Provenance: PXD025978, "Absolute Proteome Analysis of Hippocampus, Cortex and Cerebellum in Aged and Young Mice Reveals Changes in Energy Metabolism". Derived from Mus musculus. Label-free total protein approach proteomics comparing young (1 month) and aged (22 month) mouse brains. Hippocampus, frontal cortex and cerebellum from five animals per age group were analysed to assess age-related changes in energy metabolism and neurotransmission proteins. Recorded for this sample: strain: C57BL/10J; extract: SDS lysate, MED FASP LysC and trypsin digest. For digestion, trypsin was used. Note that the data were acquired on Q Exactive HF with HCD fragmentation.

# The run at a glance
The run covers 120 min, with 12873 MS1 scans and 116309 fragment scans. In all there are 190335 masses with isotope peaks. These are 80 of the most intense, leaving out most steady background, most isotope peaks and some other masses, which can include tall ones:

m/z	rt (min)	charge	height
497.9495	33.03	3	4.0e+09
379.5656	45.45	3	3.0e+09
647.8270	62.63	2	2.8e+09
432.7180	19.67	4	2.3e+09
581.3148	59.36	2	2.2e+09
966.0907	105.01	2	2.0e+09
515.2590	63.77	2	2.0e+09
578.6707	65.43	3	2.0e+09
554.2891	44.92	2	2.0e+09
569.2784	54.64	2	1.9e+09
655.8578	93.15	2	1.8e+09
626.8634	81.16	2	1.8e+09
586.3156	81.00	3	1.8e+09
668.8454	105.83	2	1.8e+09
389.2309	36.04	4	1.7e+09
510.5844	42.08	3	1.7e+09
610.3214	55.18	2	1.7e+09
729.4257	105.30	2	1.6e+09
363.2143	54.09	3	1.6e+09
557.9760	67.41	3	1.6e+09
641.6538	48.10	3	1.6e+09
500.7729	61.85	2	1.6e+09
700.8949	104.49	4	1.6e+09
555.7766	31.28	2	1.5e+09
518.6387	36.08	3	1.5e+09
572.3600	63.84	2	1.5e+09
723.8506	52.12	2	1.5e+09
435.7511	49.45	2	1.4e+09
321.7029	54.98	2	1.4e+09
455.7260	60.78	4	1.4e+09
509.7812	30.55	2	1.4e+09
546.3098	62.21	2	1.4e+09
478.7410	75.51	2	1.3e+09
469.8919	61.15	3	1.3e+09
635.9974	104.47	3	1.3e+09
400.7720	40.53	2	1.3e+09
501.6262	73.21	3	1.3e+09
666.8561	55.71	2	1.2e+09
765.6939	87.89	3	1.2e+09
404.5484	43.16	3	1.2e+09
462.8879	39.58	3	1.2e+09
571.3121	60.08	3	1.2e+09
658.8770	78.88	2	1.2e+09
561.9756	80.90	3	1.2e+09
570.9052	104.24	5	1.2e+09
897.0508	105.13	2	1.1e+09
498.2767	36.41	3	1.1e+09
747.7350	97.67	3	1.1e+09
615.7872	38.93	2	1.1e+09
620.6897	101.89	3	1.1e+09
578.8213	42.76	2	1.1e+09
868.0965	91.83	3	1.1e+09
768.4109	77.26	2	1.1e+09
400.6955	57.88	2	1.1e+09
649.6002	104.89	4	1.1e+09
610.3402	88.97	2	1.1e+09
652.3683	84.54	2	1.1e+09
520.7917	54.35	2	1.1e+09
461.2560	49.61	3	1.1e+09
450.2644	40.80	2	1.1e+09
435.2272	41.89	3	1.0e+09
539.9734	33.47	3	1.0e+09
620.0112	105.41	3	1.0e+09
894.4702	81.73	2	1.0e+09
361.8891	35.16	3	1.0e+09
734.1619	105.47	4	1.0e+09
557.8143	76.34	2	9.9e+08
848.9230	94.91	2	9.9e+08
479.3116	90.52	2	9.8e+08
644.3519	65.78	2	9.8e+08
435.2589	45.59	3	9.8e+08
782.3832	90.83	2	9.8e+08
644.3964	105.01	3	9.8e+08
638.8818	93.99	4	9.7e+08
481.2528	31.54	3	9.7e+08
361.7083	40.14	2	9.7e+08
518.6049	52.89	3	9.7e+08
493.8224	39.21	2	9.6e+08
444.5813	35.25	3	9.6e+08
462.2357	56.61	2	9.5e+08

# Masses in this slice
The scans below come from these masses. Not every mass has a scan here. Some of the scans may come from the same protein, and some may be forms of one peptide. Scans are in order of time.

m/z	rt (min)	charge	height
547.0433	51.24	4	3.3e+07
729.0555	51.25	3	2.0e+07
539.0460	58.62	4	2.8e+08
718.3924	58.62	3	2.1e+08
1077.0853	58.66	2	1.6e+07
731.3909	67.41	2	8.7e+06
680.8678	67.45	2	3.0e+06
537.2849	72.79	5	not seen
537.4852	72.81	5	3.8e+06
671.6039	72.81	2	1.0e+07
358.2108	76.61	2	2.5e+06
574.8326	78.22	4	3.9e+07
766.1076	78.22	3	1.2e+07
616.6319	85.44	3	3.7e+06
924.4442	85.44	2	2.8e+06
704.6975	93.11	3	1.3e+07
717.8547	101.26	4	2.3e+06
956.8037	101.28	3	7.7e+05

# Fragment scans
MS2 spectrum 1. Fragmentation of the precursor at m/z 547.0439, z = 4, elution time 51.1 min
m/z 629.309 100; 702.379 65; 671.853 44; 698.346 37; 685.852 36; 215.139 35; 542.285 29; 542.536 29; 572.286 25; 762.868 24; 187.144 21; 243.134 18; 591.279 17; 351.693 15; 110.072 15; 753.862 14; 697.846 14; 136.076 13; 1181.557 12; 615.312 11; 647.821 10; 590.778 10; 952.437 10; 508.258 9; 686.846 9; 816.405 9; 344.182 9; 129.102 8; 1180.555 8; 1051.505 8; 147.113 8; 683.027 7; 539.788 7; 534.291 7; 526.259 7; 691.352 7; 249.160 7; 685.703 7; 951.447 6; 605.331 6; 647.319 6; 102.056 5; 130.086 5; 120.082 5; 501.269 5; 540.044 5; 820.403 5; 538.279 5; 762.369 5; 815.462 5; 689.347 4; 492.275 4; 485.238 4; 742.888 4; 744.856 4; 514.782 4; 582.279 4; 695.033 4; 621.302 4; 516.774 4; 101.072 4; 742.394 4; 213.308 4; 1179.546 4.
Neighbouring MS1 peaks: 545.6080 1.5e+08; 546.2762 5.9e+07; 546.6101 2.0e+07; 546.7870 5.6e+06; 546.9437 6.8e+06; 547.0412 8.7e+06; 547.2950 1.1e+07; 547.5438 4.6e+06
Interpretation: LW[Dioxidation]RDGRGAAQNIIPASTGAAK
Match probability: 80%
Alternatives: something else (20%)
Labelled peaks: 147.113 = y1 +K | 534.291 = y6 | 605.331 = y7 +A | 702.379 = y8 +P | 351.693 = y8++ | 815.462 = y9 +I | 816.405 = b6 | 508.258 = b9++ +GAA | 572.286 = b10++ +Q | 629.309 = b11++ +N | 685.852 = b12++ +I | 742.394 = b13++ +I | 129.102 = y1-H2O | 130.086 = y1-NH3 | 542.536 = precursor-H2O++++ | 485.238 = internal PASTGA | 101.072 = immonium Q

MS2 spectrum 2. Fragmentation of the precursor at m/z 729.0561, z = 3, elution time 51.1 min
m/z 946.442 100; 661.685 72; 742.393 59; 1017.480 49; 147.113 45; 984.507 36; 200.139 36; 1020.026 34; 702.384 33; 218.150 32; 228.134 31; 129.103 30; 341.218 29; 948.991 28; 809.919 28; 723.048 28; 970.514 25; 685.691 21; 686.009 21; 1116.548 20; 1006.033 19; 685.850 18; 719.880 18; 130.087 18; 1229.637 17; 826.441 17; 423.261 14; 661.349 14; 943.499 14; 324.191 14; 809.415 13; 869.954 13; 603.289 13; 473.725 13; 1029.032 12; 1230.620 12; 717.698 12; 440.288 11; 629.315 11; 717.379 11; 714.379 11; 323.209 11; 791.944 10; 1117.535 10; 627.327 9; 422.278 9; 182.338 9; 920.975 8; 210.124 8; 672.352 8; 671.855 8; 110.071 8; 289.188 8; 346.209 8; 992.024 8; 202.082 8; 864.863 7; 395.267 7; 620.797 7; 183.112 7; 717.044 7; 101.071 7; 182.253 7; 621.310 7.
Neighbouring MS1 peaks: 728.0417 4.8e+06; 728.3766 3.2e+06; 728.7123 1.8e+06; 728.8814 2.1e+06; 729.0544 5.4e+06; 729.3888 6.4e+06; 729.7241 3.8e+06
Interpretation: LW[Dioxidation]RDGRGAAQNIIPASTGAAK
Match probability: 65%
Alternatives: something else (35%)
Labelled peaks: 147.113 = y1 +K | 218.150 = y2 +A | 289.188 = y3 +A | 346.209 = y4 +G | 702.384 = y8 | 791.944 = y17++ | 603.289 = b4 | 629.315 = b11++ | 685.850 = b12++ +I | 742.393 = b13++ +I | 826.441 = b15++ +PA | 869.954 = b16++ +S | 948.991 = b18++ +TG | 984.507 = b19++ +A | 1020.026 = b20++ +A | 129.103 = y1-H2O | 130.087 = y1-NH3 | 200.139 = y2-H2O | 620.797 = b11-NH3++ | 723.048 = precursor-H2O+++ | 341.218 = internal NII | 395.267 = internal IIPA | 101.071 = immonium Q

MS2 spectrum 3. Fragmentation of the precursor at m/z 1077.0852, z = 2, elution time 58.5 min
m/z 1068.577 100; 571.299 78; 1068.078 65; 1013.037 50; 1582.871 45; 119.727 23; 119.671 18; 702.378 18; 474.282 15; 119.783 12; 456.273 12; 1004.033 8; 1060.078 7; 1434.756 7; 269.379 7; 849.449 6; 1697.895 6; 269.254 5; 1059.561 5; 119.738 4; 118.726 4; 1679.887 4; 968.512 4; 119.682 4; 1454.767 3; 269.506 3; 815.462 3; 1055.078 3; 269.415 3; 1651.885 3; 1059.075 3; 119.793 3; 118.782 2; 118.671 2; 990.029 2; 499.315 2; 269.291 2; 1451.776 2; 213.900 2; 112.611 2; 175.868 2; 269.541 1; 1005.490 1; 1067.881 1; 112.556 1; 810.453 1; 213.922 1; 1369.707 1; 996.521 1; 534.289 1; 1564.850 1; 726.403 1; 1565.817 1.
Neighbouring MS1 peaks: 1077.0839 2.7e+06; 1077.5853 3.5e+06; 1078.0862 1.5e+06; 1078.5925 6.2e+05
Interpretation: LWRDGRGAAQNIIPASTGAAK
Match probability: 90%
Alternatives: -
Labelled peaks: 534.289 = y6 | 702.378 = y8 +PA | 815.462 = y9 +I | 1582.871 = y17 | 1697.895 = y18 +D | 849.449 = y18++ | 456.273 = b3 +LWR | 571.299 = b4 +D | 1451.776 = b13 | 726.403 = b13++ | 968.512 = b19++ | 1004.033 = b20++ +A | 1564.850 = y17-H2O | 1679.887 = y18-H2O | 1434.756 = b13-NH3 | 1068.078 = precursor-H2O++ | 1068.577 = precursor-NH3++

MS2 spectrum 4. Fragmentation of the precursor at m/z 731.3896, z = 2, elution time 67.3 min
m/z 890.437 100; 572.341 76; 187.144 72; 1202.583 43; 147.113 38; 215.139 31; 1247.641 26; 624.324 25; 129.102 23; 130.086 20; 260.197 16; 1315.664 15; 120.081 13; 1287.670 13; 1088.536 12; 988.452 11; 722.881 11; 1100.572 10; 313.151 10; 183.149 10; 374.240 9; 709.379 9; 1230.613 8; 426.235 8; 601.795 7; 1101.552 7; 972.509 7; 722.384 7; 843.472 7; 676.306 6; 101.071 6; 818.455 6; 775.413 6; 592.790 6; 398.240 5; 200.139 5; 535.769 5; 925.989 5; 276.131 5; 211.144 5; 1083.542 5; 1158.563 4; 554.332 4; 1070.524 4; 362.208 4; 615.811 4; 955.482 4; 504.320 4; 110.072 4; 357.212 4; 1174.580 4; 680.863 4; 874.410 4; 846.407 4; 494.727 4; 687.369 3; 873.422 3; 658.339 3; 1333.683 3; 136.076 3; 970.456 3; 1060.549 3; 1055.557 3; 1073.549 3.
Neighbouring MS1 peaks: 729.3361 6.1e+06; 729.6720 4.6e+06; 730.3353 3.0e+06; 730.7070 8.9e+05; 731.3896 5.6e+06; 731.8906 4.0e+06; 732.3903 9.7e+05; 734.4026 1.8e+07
Interpretation: TIFQERDPTNIK
Match probability: 99%
Alternatives: -
Labelled peaks: 147.113 = y1 +K | 260.197 = y2 +I | 374.240 = y3 +N | 572.341 = y5 +PT | 687.369 = y6 +D | 843.472 = y7 +R | 972.509 = y8 +E | 1100.572 = y9 +Q | 1247.641 = y10 +F | 624.324 = y10++ | 680.863 = y11++ +I | 215.139 = b2 +TI | 362.208 = b3 +F | 775.413 = b6 +QER | 890.437 = b7 +D | 1088.536 = b9 +PT | 1202.583 = b10 +N | 601.795 = b10++ | 1315.664 = b11 +I | 658.339 = b11++ | 129.102 = y1-H2O | 130.086 = y1-NH3 | 357.212 = y3-NH3 | 554.332 = y5-H2O | 955.482 = y8-NH3 | 1083.542 = y9-NH3 | 1230.613 = y10-NH3 | 615.811 = y10-NH3++ | 970.456 = b8-NH3 | 1070.524 = b9-H2O | 535.769 = b9-H2O++ | 592.790 = b10-H2O++ | 187.144 = a2 | 1060.549 = a9 | 1174.580 = a10 | 1287.670 = a11 | 722.384 = precursor-H2O++ | 722.881 = precursor-NH3++ | 313.151 = internal PTN | 426.235 = internal PTNI | 101.071 = immonium Q | 120.081 = immonium F

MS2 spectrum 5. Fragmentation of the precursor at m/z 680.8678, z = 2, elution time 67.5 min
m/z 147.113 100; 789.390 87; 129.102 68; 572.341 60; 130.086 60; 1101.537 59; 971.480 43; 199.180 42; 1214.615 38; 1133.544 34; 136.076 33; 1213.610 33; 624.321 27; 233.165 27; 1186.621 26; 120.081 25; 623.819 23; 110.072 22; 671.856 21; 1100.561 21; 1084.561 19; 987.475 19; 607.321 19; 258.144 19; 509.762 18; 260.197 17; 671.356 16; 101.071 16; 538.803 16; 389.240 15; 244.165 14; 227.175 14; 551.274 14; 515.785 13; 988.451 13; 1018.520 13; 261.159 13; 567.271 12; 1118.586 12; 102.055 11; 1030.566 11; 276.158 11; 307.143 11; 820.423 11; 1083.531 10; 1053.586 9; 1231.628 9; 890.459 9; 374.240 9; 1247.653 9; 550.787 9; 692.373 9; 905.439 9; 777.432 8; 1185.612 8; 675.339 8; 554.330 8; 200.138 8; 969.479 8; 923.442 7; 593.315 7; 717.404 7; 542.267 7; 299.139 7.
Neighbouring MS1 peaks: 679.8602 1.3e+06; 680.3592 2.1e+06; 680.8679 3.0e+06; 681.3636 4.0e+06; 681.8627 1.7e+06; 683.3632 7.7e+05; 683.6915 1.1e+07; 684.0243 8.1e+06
Against scan 4, the neutral mass is about 101.04 Da lighter. Recurring here: scan 4's y1, y2, y3, y5, y9, y10 and y10++. Moved by the same mass, divided by the ion's charge: that scan's b3 to 261.159 (b2 here), b7 to 789.390 (b6 here), b9 to 987.475 (b8 here), b10 to 1101.537 (b9 here), b10++ to 551.274 (b9++ here).
Interpretation: IFQERDPTNIK
Match probability: 99%
Alternatives: -
Labelled peaks: 147.113 = y1 +K | 260.197 = y2 +I | 374.240 = y3 +N | 572.341 = y5 +PT | 1100.561 = y9 | 550.787 = y9++ | 1247.653 = y10 +F | 624.321 = y10++ | 261.159 = b2 +IF | 789.390 = b6 | 987.475 = b8 +PT | 1101.537 = b9 +N | 551.274 = b9++ | 1214.615 = b10 +I | 129.102 = y1-H2O | 130.086 = y1-NH3 | 554.330 = y5-H2O | 969.479 = b8-H2O | 1083.531 = b9-H2O | 542.267 = b9-H2O++ | 233.165 = a2 | 1186.621 = a10 | 671.856 = precursor-H2O++ | 101.071 = immonium Q | 102.055 = immonium E | 120.081 = immonium F

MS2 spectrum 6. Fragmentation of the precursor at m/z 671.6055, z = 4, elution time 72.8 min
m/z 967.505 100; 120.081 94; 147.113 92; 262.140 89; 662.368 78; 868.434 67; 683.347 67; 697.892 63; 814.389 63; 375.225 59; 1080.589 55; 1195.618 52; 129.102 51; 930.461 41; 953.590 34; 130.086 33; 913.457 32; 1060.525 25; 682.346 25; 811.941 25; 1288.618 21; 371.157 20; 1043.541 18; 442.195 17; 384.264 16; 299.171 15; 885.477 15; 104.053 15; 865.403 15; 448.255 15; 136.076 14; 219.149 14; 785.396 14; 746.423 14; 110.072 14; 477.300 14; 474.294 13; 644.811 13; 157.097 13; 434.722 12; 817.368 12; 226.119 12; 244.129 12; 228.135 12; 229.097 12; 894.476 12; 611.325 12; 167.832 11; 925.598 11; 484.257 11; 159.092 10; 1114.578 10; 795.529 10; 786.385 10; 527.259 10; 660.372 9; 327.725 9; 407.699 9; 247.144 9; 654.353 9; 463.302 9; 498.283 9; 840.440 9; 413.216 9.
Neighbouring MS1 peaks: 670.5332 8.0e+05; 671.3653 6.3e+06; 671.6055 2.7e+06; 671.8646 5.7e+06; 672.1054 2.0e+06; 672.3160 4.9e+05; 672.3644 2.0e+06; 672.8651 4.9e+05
Interpretation: GGAKRVIISAPSADAPMFVMGVNHEK isolated at M+1
Match probability: 90%
Alternatives: -
Labelled peaks: 147.113 = y1 +K | 413.216 = y3 +HE | 527.259 = y4 +N | 683.347 = y6 +GV | 814.389 = y7 +M | 407.699 = y7++ | 913.457 = y8 +V | 1060.525 = y9 +F | 1288.618 = y11 +PM | 644.811 = y11++ | 865.403 = y16++ | 795.529 = b8 | 953.590 = b10 +SA | 477.300 = b10++ | 662.368 = b14++ | 697.892 = b15++ +A | 746.423 = b16++ +P | 811.941 = b17++ +M | 885.477 = b18++ +F | 129.102 = y1-H2O | 130.086 = y1-NH3 | 1195.618 = b24-NH3++ | 925.598 = a10 | 157.097 = internal GV | 219.149 = internal FV-CO | 247.144 = internal FV | 371.157 = internal PSAD | 442.195 = internal PSADA | 104.053 = immonium M | 110.072 = immonium H | 120.081 = immonium F

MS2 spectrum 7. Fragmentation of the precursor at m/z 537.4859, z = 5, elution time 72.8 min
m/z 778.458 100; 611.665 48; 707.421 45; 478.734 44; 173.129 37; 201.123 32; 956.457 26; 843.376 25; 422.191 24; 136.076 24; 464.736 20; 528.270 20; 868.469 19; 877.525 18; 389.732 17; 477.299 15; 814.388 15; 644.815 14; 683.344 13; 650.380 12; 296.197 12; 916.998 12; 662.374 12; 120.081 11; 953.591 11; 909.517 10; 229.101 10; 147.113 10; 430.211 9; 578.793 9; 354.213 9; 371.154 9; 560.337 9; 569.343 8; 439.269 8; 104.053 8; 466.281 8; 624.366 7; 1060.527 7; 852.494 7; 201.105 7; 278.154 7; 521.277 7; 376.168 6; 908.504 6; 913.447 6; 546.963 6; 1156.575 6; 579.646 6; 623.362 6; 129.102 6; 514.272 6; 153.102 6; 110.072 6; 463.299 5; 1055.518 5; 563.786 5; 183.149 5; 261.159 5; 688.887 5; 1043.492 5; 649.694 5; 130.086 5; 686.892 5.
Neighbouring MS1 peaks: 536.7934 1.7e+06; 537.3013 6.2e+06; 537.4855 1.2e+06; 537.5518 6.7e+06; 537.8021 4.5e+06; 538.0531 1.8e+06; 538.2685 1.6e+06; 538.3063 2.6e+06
Interpretation: GGAKRVIISAPSADAPMFVMGVNHEK isolated at M+1
Match probability: 90%
Alternatives: -
Labelled peaks: 147.113 = y1 +K | 683.344 = y6 | 814.388 = y7 +M | 1060.527 = y9 +FV | 644.815 = y11++ +PM | 430.211 = y11+++ | 953.591 = b10 | 477.299 = b10++ | 662.374 = b14++ | 129.102 = y1-H2O | 130.086 = y1-NH3 | 1043.492 = y9-NH3 | 560.337 = b12-H2O++ | 688.887 = b15-H2O++ | 104.053 = immonium M | 110.072 = immonium H | 120.081 = immonium F

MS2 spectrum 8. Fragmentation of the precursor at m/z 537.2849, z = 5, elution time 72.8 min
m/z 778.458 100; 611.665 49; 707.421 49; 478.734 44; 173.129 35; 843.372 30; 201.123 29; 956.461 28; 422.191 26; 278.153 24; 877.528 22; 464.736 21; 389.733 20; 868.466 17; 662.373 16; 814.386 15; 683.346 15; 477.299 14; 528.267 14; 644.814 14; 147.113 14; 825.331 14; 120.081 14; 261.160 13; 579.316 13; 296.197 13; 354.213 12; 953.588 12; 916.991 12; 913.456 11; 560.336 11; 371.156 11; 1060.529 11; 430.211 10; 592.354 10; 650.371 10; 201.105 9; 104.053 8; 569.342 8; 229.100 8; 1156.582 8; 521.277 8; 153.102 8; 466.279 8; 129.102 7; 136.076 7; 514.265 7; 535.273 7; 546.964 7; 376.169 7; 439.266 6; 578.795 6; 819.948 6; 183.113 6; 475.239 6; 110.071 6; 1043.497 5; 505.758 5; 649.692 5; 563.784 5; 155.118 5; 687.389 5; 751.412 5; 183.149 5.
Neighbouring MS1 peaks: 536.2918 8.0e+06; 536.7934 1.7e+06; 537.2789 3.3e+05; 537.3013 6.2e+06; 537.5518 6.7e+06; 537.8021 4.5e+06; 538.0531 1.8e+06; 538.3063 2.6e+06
Interpretation: GGAKRVIISAPSADAPMFVMGVNHEK
Match probability: 90%
Alternatives: -
Labelled peaks: 147.113 = y1 +K | 683.346 = y6 | 814.386 = y7 +M | 913.456 = y8 +V | 1060.529 = y9 +F | 644.814 = y11++ +PM | 430.211 = y11+++ | 953.588 = b10 | 477.299 = b10++ | 662.373 = b14++ | 129.102 = y1-H2O | 1043.497 = y9-NH3 | 560.336 = b12-H2O++ | 104.053 = immonium M | 110.071 = immonium H | 120.081 = immonium F
Looks chimeric with: LSLPPHEGPGGNLVAGALYRK (4+, m/z 537.30): 201.123 = b2 | 466.279 = y3 | 707.421 = y6 | 778.458 = y7 | 877.528 = y8 | 1156.582 = b12

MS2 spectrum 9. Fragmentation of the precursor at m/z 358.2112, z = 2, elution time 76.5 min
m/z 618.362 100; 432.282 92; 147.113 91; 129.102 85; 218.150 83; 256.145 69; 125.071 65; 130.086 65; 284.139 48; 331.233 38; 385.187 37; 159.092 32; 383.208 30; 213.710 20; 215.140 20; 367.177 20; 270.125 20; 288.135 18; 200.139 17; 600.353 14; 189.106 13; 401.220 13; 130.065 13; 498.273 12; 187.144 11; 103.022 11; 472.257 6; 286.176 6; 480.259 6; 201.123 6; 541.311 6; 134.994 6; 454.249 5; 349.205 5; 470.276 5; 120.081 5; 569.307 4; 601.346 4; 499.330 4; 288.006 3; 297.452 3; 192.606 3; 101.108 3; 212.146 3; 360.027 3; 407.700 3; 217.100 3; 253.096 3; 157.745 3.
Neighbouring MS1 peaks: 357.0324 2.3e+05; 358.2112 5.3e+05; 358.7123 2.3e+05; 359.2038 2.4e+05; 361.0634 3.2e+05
Interpretation: CLAPLAK
Match probability: 95%
Alternatives: -
Labelled peaks: 147.113 = y1 +K | 218.150 = y2 +A | 331.233 = y3 +L | 499.330 = y5 +AP | 217.100 = b2 +CL | 288.135 = b3 +A | 385.187 = b4 +P | 498.273 = b5 +L | 569.307 = b6 +A | 129.102 = y1-H2O | 130.086 = y1-NH3 | 200.139 = y2-H2O | 201.123 = y2-NH3 | 270.125 = b3-H2O | 367.177 = b4-H2O | 480.259 = b5-H2O | 189.106 = a2 | 470.276 = a5 | 541.311 = a6 | 349.205 = precursor-H2O++ | 101.108 = immonium K

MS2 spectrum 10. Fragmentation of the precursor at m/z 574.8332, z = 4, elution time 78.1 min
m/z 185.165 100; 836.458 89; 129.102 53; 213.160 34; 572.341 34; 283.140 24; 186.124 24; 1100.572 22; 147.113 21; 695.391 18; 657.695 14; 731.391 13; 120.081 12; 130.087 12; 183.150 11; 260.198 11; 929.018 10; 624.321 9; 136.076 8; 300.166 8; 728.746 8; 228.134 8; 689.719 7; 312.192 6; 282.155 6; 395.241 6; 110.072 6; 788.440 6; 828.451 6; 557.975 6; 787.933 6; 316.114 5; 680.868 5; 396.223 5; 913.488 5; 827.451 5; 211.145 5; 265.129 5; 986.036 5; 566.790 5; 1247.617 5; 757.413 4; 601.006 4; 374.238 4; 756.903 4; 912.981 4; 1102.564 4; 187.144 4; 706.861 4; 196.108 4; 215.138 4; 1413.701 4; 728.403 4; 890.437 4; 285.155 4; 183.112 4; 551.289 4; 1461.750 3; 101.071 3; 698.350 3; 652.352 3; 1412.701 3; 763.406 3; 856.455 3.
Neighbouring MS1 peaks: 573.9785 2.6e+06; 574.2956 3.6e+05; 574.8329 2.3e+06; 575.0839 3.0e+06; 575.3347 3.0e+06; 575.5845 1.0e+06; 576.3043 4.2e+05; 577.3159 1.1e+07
Compared with scan 4, this peptide measures about 834.54 Da heavier. Shared peaks include scan 4's y1, y2, y3, y5, y9, y10++ and y11++.
Interpretation: LVINGKPITIFQERDPTNIK
Match probability: 99%
Alternatives: -
Labelled peaks: 147.113 = y1 +K | 260.198 = y2 +I | 374.238 = y3 +N | 572.341 = y5 +PT | 1100.572 = y9 | 624.321 = y10++ +F | 680.868 = y11++ +I | 731.391 = y12++ +T | 787.933 = y13++ +I | 836.458 = y14++ +P | 557.975 = y14+++ | 929.018 = y16++ +GK | 986.036 = y17++ +N | 657.695 = y17+++ | 695.391 = y18+++ +I | 213.160 = b2 +LV | 129.102 = y1-H2O | 130.087 = y1-NH3 | 827.451 = y14-H2O++ | 185.165 = a2 | 183.150 = internal PI-CO | 186.124 = internal GK | 187.144 = internal IT-CO | 211.145 = internal PI | 215.138 = internal IT | 228.134 = internal IN | 285.155 = internal ING | 300.166 = internal NGK | 312.192 = internal PIT | 101.071 = immonium Q | 120.081 = immonium F | 788.440 = y13++ isotope

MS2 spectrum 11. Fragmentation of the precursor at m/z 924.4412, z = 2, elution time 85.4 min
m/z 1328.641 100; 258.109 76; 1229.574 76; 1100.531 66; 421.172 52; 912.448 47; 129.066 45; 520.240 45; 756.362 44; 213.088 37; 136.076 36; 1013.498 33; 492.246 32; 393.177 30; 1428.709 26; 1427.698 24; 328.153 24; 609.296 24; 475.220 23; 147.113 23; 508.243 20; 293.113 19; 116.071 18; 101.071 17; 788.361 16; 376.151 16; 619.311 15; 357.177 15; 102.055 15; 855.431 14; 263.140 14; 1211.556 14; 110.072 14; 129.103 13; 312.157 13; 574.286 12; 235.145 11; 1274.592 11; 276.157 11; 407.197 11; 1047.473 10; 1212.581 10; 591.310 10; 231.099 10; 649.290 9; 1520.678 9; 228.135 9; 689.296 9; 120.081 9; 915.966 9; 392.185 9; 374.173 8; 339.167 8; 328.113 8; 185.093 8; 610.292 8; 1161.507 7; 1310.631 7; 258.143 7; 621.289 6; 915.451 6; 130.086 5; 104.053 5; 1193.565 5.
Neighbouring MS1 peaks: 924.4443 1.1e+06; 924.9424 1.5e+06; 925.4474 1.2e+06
Interpretation: GAEYVVESTGVFTTMEK
Match probability: 99%
Alternatives: -
Labelled peaks: 147.113 = y1 +K | 276.157 = y2 +E | 407.197 = y3 +M | 508.243 = y4 +T | 609.296 = y5 +T | 756.362 = y6 +F | 855.431 = y7 +V | 912.448 = y8 +G | 1013.498 = y9 +T | 1100.531 = y10 +S | 1229.574 = y11 +E | 1328.641 = y12 +V | 1427.698 = y13 +V | 129.066 = b2 +GA | 258.109 = b3 +E | 421.172 = b4 +Y | 520.240 = b5 +V | 619.311 = b6 +V | 129.103 = y1-H2O | 130.086 = y1-NH3 | 258.143 = y2-H2O | 1211.556 = y11-H2O | 1310.631 = y12-H2O | 101.071 = a2 | 393.177 = a4 | 492.246 = a5 | 591.310 = a6 | 235.145 = internal YV-CO | 263.140 = internal YV | 293.113 = internal EY | 374.173 = internal EYV-H2O | 392.185 = internal EYV | 102.055 = immonium E | 104.053 = immonium M | 120.081 = immonium F | 136.076 = immonium Y | 1428.709 = y13 isotope

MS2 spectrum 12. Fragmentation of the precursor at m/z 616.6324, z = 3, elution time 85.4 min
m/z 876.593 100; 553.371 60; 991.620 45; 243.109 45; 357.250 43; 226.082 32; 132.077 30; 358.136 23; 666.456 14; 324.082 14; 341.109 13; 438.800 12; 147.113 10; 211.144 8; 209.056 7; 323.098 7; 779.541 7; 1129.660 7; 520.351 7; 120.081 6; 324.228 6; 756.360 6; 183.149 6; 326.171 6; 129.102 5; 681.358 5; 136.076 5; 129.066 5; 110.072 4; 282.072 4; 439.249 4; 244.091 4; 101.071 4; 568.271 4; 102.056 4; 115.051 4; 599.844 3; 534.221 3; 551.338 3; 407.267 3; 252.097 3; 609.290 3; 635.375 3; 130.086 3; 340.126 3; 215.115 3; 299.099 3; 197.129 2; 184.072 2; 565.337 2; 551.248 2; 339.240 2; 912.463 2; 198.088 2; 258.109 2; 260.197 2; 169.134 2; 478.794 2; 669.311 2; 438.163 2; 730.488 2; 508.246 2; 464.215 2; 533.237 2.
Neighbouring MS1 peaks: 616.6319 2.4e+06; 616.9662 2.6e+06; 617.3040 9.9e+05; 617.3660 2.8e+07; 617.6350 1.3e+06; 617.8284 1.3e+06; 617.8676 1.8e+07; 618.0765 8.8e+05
Same neutral mass as scan 11, at another charge and at about the same time. Recurring here: scan 11's b2, b3, y1, y4, y5 and y6.
Interpretation: GAEYVVESTGVFTTMEK
Match probability: 80%
Alternatives: something else (20%)
Labelled peaks: 147.113 = y1 +K | 508.246 = y4 +TME | 609.290 = y5 +T | 756.360 = y6 +F | 129.066 = b2 +GA | 258.109 = b3 +E | 129.102 = y1-H2O | 130.086 = y1-NH3 | 101.071 = a2 | 102.056 = immonium E | 120.081 = immonium F | 136.076 = immonium Y

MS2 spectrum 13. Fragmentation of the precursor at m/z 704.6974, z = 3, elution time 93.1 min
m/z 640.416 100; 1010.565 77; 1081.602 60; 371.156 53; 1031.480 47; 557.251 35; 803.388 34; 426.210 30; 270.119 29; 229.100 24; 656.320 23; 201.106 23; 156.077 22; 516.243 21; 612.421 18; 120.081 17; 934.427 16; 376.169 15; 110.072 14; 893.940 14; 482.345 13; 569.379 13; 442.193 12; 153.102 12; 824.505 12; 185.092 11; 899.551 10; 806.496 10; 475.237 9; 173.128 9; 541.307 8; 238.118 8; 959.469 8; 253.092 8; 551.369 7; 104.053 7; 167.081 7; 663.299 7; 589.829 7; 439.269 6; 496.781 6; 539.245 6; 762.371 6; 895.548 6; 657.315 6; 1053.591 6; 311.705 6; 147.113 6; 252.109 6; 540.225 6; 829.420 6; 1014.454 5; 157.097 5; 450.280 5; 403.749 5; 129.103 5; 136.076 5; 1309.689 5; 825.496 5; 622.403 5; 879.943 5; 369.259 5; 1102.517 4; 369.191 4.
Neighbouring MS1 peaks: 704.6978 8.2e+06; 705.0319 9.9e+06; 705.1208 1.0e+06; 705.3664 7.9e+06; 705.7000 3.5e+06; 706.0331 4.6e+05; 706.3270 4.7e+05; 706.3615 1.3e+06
Interpretation: RVIISAPSADAPMFVMGVNH
Match probability: 99%
Alternatives: -
Labelled peaks: 156.077 = y1 +H | 270.119 = y2 +N | 369.191 = y3 +V | 426.210 = y4 +G | 557.251 = y5 +M | 656.320 = y6 +V | 803.388 = y7 +F | 934.427 = y8 +M | 1031.480 = y9 +P | 516.243 = y9++ | 1102.517 = y10 +A | 369.259 = b3 +RVI | 482.345 = b4 +I | 569.379 = b5 +S | 640.416 = b6 +A | 824.505 = b8 +PS | 1010.565 = b10 +AD | 1081.602 = b11 +A | 541.307 = b11++ | 589.829 = b12++ +P | 1309.689 = b13 +M | 252.109 = y2-H2O | 253.092 = y2-NH3 | 540.225 = y5-NH3 | 1014.454 = y9-NH3 | 120.081 = b2-NH3++ | 551.369 = b5-H2O | 622.403 = b6-H2O | 311.705 = b6-H2O++ | 806.496 = b8-H2O | 403.749 = b8-H2O++ | 439.269 = b9-H2O++ | 496.781 = b10-H2O++ | 612.421 = a6 | 129.103 = internal GV-CO | 157.097 = internal GV | 167.081 = internal PS-H2O | 185.092 = internal PS | 201.106 = internal PM-CO | 229.100 = internal PM | 371.156 = internal PSAD | 376.169 = internal PMF | 442.193 = internal PSADA | 475.237 = internal PMFV | 539.245 = internal PSADAP | 663.299 = internal PMFVMG | 104.053 = immonium M | 110.072 = immonium H

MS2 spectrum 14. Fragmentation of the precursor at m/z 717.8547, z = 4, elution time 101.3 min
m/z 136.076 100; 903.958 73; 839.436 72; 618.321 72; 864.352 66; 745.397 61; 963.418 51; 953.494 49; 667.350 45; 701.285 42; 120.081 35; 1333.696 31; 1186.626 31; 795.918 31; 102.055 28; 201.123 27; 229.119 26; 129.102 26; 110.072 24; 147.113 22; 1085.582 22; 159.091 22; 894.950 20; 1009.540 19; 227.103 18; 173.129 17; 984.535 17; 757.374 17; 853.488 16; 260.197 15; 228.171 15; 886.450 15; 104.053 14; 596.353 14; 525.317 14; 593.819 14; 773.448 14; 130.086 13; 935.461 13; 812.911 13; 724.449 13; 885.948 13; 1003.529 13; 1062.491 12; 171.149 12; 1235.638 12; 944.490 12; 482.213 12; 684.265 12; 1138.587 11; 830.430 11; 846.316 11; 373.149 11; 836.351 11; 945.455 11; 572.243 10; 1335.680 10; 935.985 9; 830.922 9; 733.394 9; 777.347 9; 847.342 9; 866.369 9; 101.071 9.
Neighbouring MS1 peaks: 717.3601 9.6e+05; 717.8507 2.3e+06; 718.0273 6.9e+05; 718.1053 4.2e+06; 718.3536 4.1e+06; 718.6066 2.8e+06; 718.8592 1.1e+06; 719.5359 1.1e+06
Interpretation: WGEAGAEYVVESTGVFTTMEKAGAHLK
Match probability: 99%
Alternatives: -
Labelled peaks: 147.113 = y1 +K | 260.197 = y2 +L | 525.317 = y5 +GAH | 596.353 = y6 +A | 724.449 = y7 +K | 853.488 = y8 +E | 984.535 = y9 +M | 1085.582 = y10 +T | 1186.626 = y11 +T | 593.819 = y11++ | 1333.696 = y12 +F | 667.350 = y12++ | 745.397 = y14++ +GV | 795.918 = y15++ +T | 839.436 = y16++ +S | 903.958 = y17++ +E | 953.494 = y18++ +V | 373.149 = b3 +WGE | 572.243 = b6 +AGA | 701.285 = b7 +E | 864.352 = b8 +Y | 963.418 = b9 +V | 1062.491 = b10 +V | 129.102 = y1-H2O | 130.086 = y1-NH3 | 830.430 = y16-H2O++ | 830.922 = y16-NH3++ | 894.950 = y17-H2O++ | 944.490 = y18-H2O++ | 201.123 = internal VE-CO | 229.119 = internal VE | 102.055 = immonium E | 104.053 = immonium M | 110.072 = immonium H | 120.081 = immonium F | 136.076 = immonium Y | 159.091 = immonium W

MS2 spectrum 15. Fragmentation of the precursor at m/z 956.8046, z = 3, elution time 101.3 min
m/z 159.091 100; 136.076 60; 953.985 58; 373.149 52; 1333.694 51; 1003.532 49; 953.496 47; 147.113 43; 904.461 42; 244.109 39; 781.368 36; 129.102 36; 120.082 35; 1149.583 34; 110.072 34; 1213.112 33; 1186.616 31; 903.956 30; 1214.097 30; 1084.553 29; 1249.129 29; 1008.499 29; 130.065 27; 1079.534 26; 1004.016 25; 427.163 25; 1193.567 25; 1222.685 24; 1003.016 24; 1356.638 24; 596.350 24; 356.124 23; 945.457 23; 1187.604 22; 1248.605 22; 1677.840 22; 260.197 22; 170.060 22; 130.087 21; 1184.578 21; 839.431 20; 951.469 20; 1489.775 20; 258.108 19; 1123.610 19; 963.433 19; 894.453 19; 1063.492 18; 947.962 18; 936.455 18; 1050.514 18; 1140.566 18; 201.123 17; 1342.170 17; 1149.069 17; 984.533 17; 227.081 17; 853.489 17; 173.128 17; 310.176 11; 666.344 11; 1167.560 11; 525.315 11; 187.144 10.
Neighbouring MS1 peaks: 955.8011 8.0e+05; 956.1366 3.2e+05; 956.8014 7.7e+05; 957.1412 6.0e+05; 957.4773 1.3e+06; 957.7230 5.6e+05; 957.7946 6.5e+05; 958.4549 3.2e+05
Same neutral mass as scan 14, in a different charge state and at about the same time. Shared peaks include that scan's y6, y8, y9, y11, y12, y16++, y17++ and y18++.
Interpretation: WGEAGAEYVVESTGVFTTMEKAGAHLK
Match probability: 99%
Alternatives: -
Labelled peaks: 147.113 = y1 +K | 260.197 = y2 +L | 525.315 = y5 +GAH | 596.350 = y6 +A | 853.489 = y8 +EK | 984.533 = y9 +M | 1186.616 = y11 +TT | 1333.694 = y12 +F | 1489.775 = y14 +GV | 1677.840 = y16 +ST | 839.431 = y16++ | 903.956 = y17++ +E | 953.496 = y18++ +V | 1003.016 = y19++ +V | 1084.553 = y20++ +Y | 1149.069 = y21++ +E | 1184.578 = y22++ +A | 1213.112 = y23++ +G | 1248.605 = y24++ +A | 244.109 = b2 +WG | 373.149 = b3 +E | 963.433 = b9 | 129.102 = y1-H2O | 130.087 = y1-NH3 | 1140.566 = y21-NH3++ | 258.108 = internal GEA | 110.072 = immonium H | 120.082 = immonium F | 136.076 = immonium Y | 159.091 = immonium W | 904.461 = y17++ isotope

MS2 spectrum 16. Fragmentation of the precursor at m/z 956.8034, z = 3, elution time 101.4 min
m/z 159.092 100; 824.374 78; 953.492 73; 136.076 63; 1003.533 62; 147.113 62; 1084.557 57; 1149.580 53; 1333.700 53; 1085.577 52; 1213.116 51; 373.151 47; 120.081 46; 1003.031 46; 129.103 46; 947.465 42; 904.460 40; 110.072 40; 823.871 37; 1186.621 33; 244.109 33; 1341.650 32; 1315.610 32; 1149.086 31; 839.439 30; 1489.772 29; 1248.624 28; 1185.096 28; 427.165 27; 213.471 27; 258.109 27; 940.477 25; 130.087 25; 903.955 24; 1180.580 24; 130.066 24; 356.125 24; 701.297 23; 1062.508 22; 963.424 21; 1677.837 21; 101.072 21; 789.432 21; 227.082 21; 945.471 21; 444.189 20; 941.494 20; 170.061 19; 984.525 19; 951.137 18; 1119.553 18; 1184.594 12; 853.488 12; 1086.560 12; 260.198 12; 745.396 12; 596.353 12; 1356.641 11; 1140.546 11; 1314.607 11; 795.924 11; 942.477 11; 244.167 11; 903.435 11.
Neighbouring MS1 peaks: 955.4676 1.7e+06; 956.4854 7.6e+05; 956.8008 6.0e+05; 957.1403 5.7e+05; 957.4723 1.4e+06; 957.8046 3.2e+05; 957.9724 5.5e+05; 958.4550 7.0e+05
The same neutral mass as scan 14, at another charge and at about the same time. Recurring here: that scan's y10, y11, y12, y14++, y15++, y16++, y17++ and y18++.
Interpretation: WGEAGAEYVVESTGVFTTMEKAGAHLK
Match probability: 99%
Alternatives: -
Labelled peaks: 147.113 = y1 +K | 260.198 = y2 +L | 596.353 = y6 | 853.488 = y8 +EK | 984.525 = y9 +M | 1085.577 = y10 +T | 1186.621 = y11 +T | 1333.700 = y12 +F | 1489.772 = y14 +GV | 745.396 = y14++ | 795.924 = y15++ +T | 1677.837 = y16 +S | 839.439 = y16++ | 903.955 = y17++ +E | 953.492 = y18++ +V | 1003.031 = y19++ +V | 1084.557 = y20++ +Y | 1149.086 = y21++ +E | 1184.594 = y22++ +A | 1213.116 = y23++ +G | 1248.624 = y24++ +A | 1341.650 = y26++ +GE | 244.109 = b2 +WG | 373.151 = b3 +E | 444.189 = b4 +A | 701.297 = b7 +GAE | 963.424 = b9 +YV | 1062.508 = b10 +V | 129.103 = y1-H2O | 130.087 = y1-NH3 | 1140.546 = y21-NH3++ | 951.137 = precursor-NH3+++ | 258.109 = internal GEA | 110.072 = immonium H | 120.081 = immonium F | 136.076 = immonium Y | 159.092 = immonium W | 904.460 = y17++ isotope | 1003.533 = y19++ isotope | 1149.580 = y21++ isotope | 1185.096 = y22++ isotope

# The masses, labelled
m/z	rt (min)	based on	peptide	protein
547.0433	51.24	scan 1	LW[Dioxidation]RDGRGAAQNIIPASTGAAK (uncertain)	Gapdh, if the peptide is right
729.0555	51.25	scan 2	LW[Dioxidation]RDGRGAAQNIIPASTGAAK (uncertain)	Gapdh, if the peptide is right
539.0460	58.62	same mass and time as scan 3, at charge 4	LWRDGRGAAQNIIPASTGAAK	Gapdh
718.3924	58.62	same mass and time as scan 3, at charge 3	LWRDGRGAAQNIIPASTGAAK	Gapdh
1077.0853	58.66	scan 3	LWRDGRGAAQNIIPASTGAAK	Gapdh
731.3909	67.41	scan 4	TIFQERDPTNIK	Gapdh
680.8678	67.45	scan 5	IFQERDPTNIK	Gapdh
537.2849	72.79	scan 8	GGAKRVIISAPSADAPMFVMGVNHEK	Gapdh
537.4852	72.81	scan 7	GGAKRVIISAPSADAPMFVMGVNHEK isolated at M+1	Gapdh
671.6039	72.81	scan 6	GGAKRVIISAPSADAPMFVMGVNHEK isolated at M+1	Gapdh
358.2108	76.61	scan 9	CLAPLAK	Gapdh (or a close relative)
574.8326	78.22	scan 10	LVINGKPITIFQERDPTNIK	Gapdh
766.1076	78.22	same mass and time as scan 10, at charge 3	LVINGKPITIFQERDPTNIK	Gapdh
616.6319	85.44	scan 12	GAEYVVESTGVFTTMEK (uncertain)	Gapdh, if the peptide is right
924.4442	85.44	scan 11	GAEYVVESTGVFTTMEK	Gapdh
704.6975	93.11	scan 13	RVIISAPSADAPMFVMGVNH	Gapdh
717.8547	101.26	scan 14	WGEAGAEYVVESTGVFTTMEKAGAHLK	Gapdh
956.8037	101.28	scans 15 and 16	WGEAGAEYVVESTGVFTTMEKAGAHLK	Gapdh

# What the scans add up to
- Scans 3, 4, 5, 6, 7, 8, 9, 10, 11, 13, 14, 15 and 16: 9 peptides of Glyceraldehyde-3-phosphate dehydrogenase (Gapdh, P16858). These scans cover residues 65-137, 154-160 and 193-213 of its 333 residues. 1 of the peptides could also come from a close relative. Scans 1, 2 and 12 may belong here too.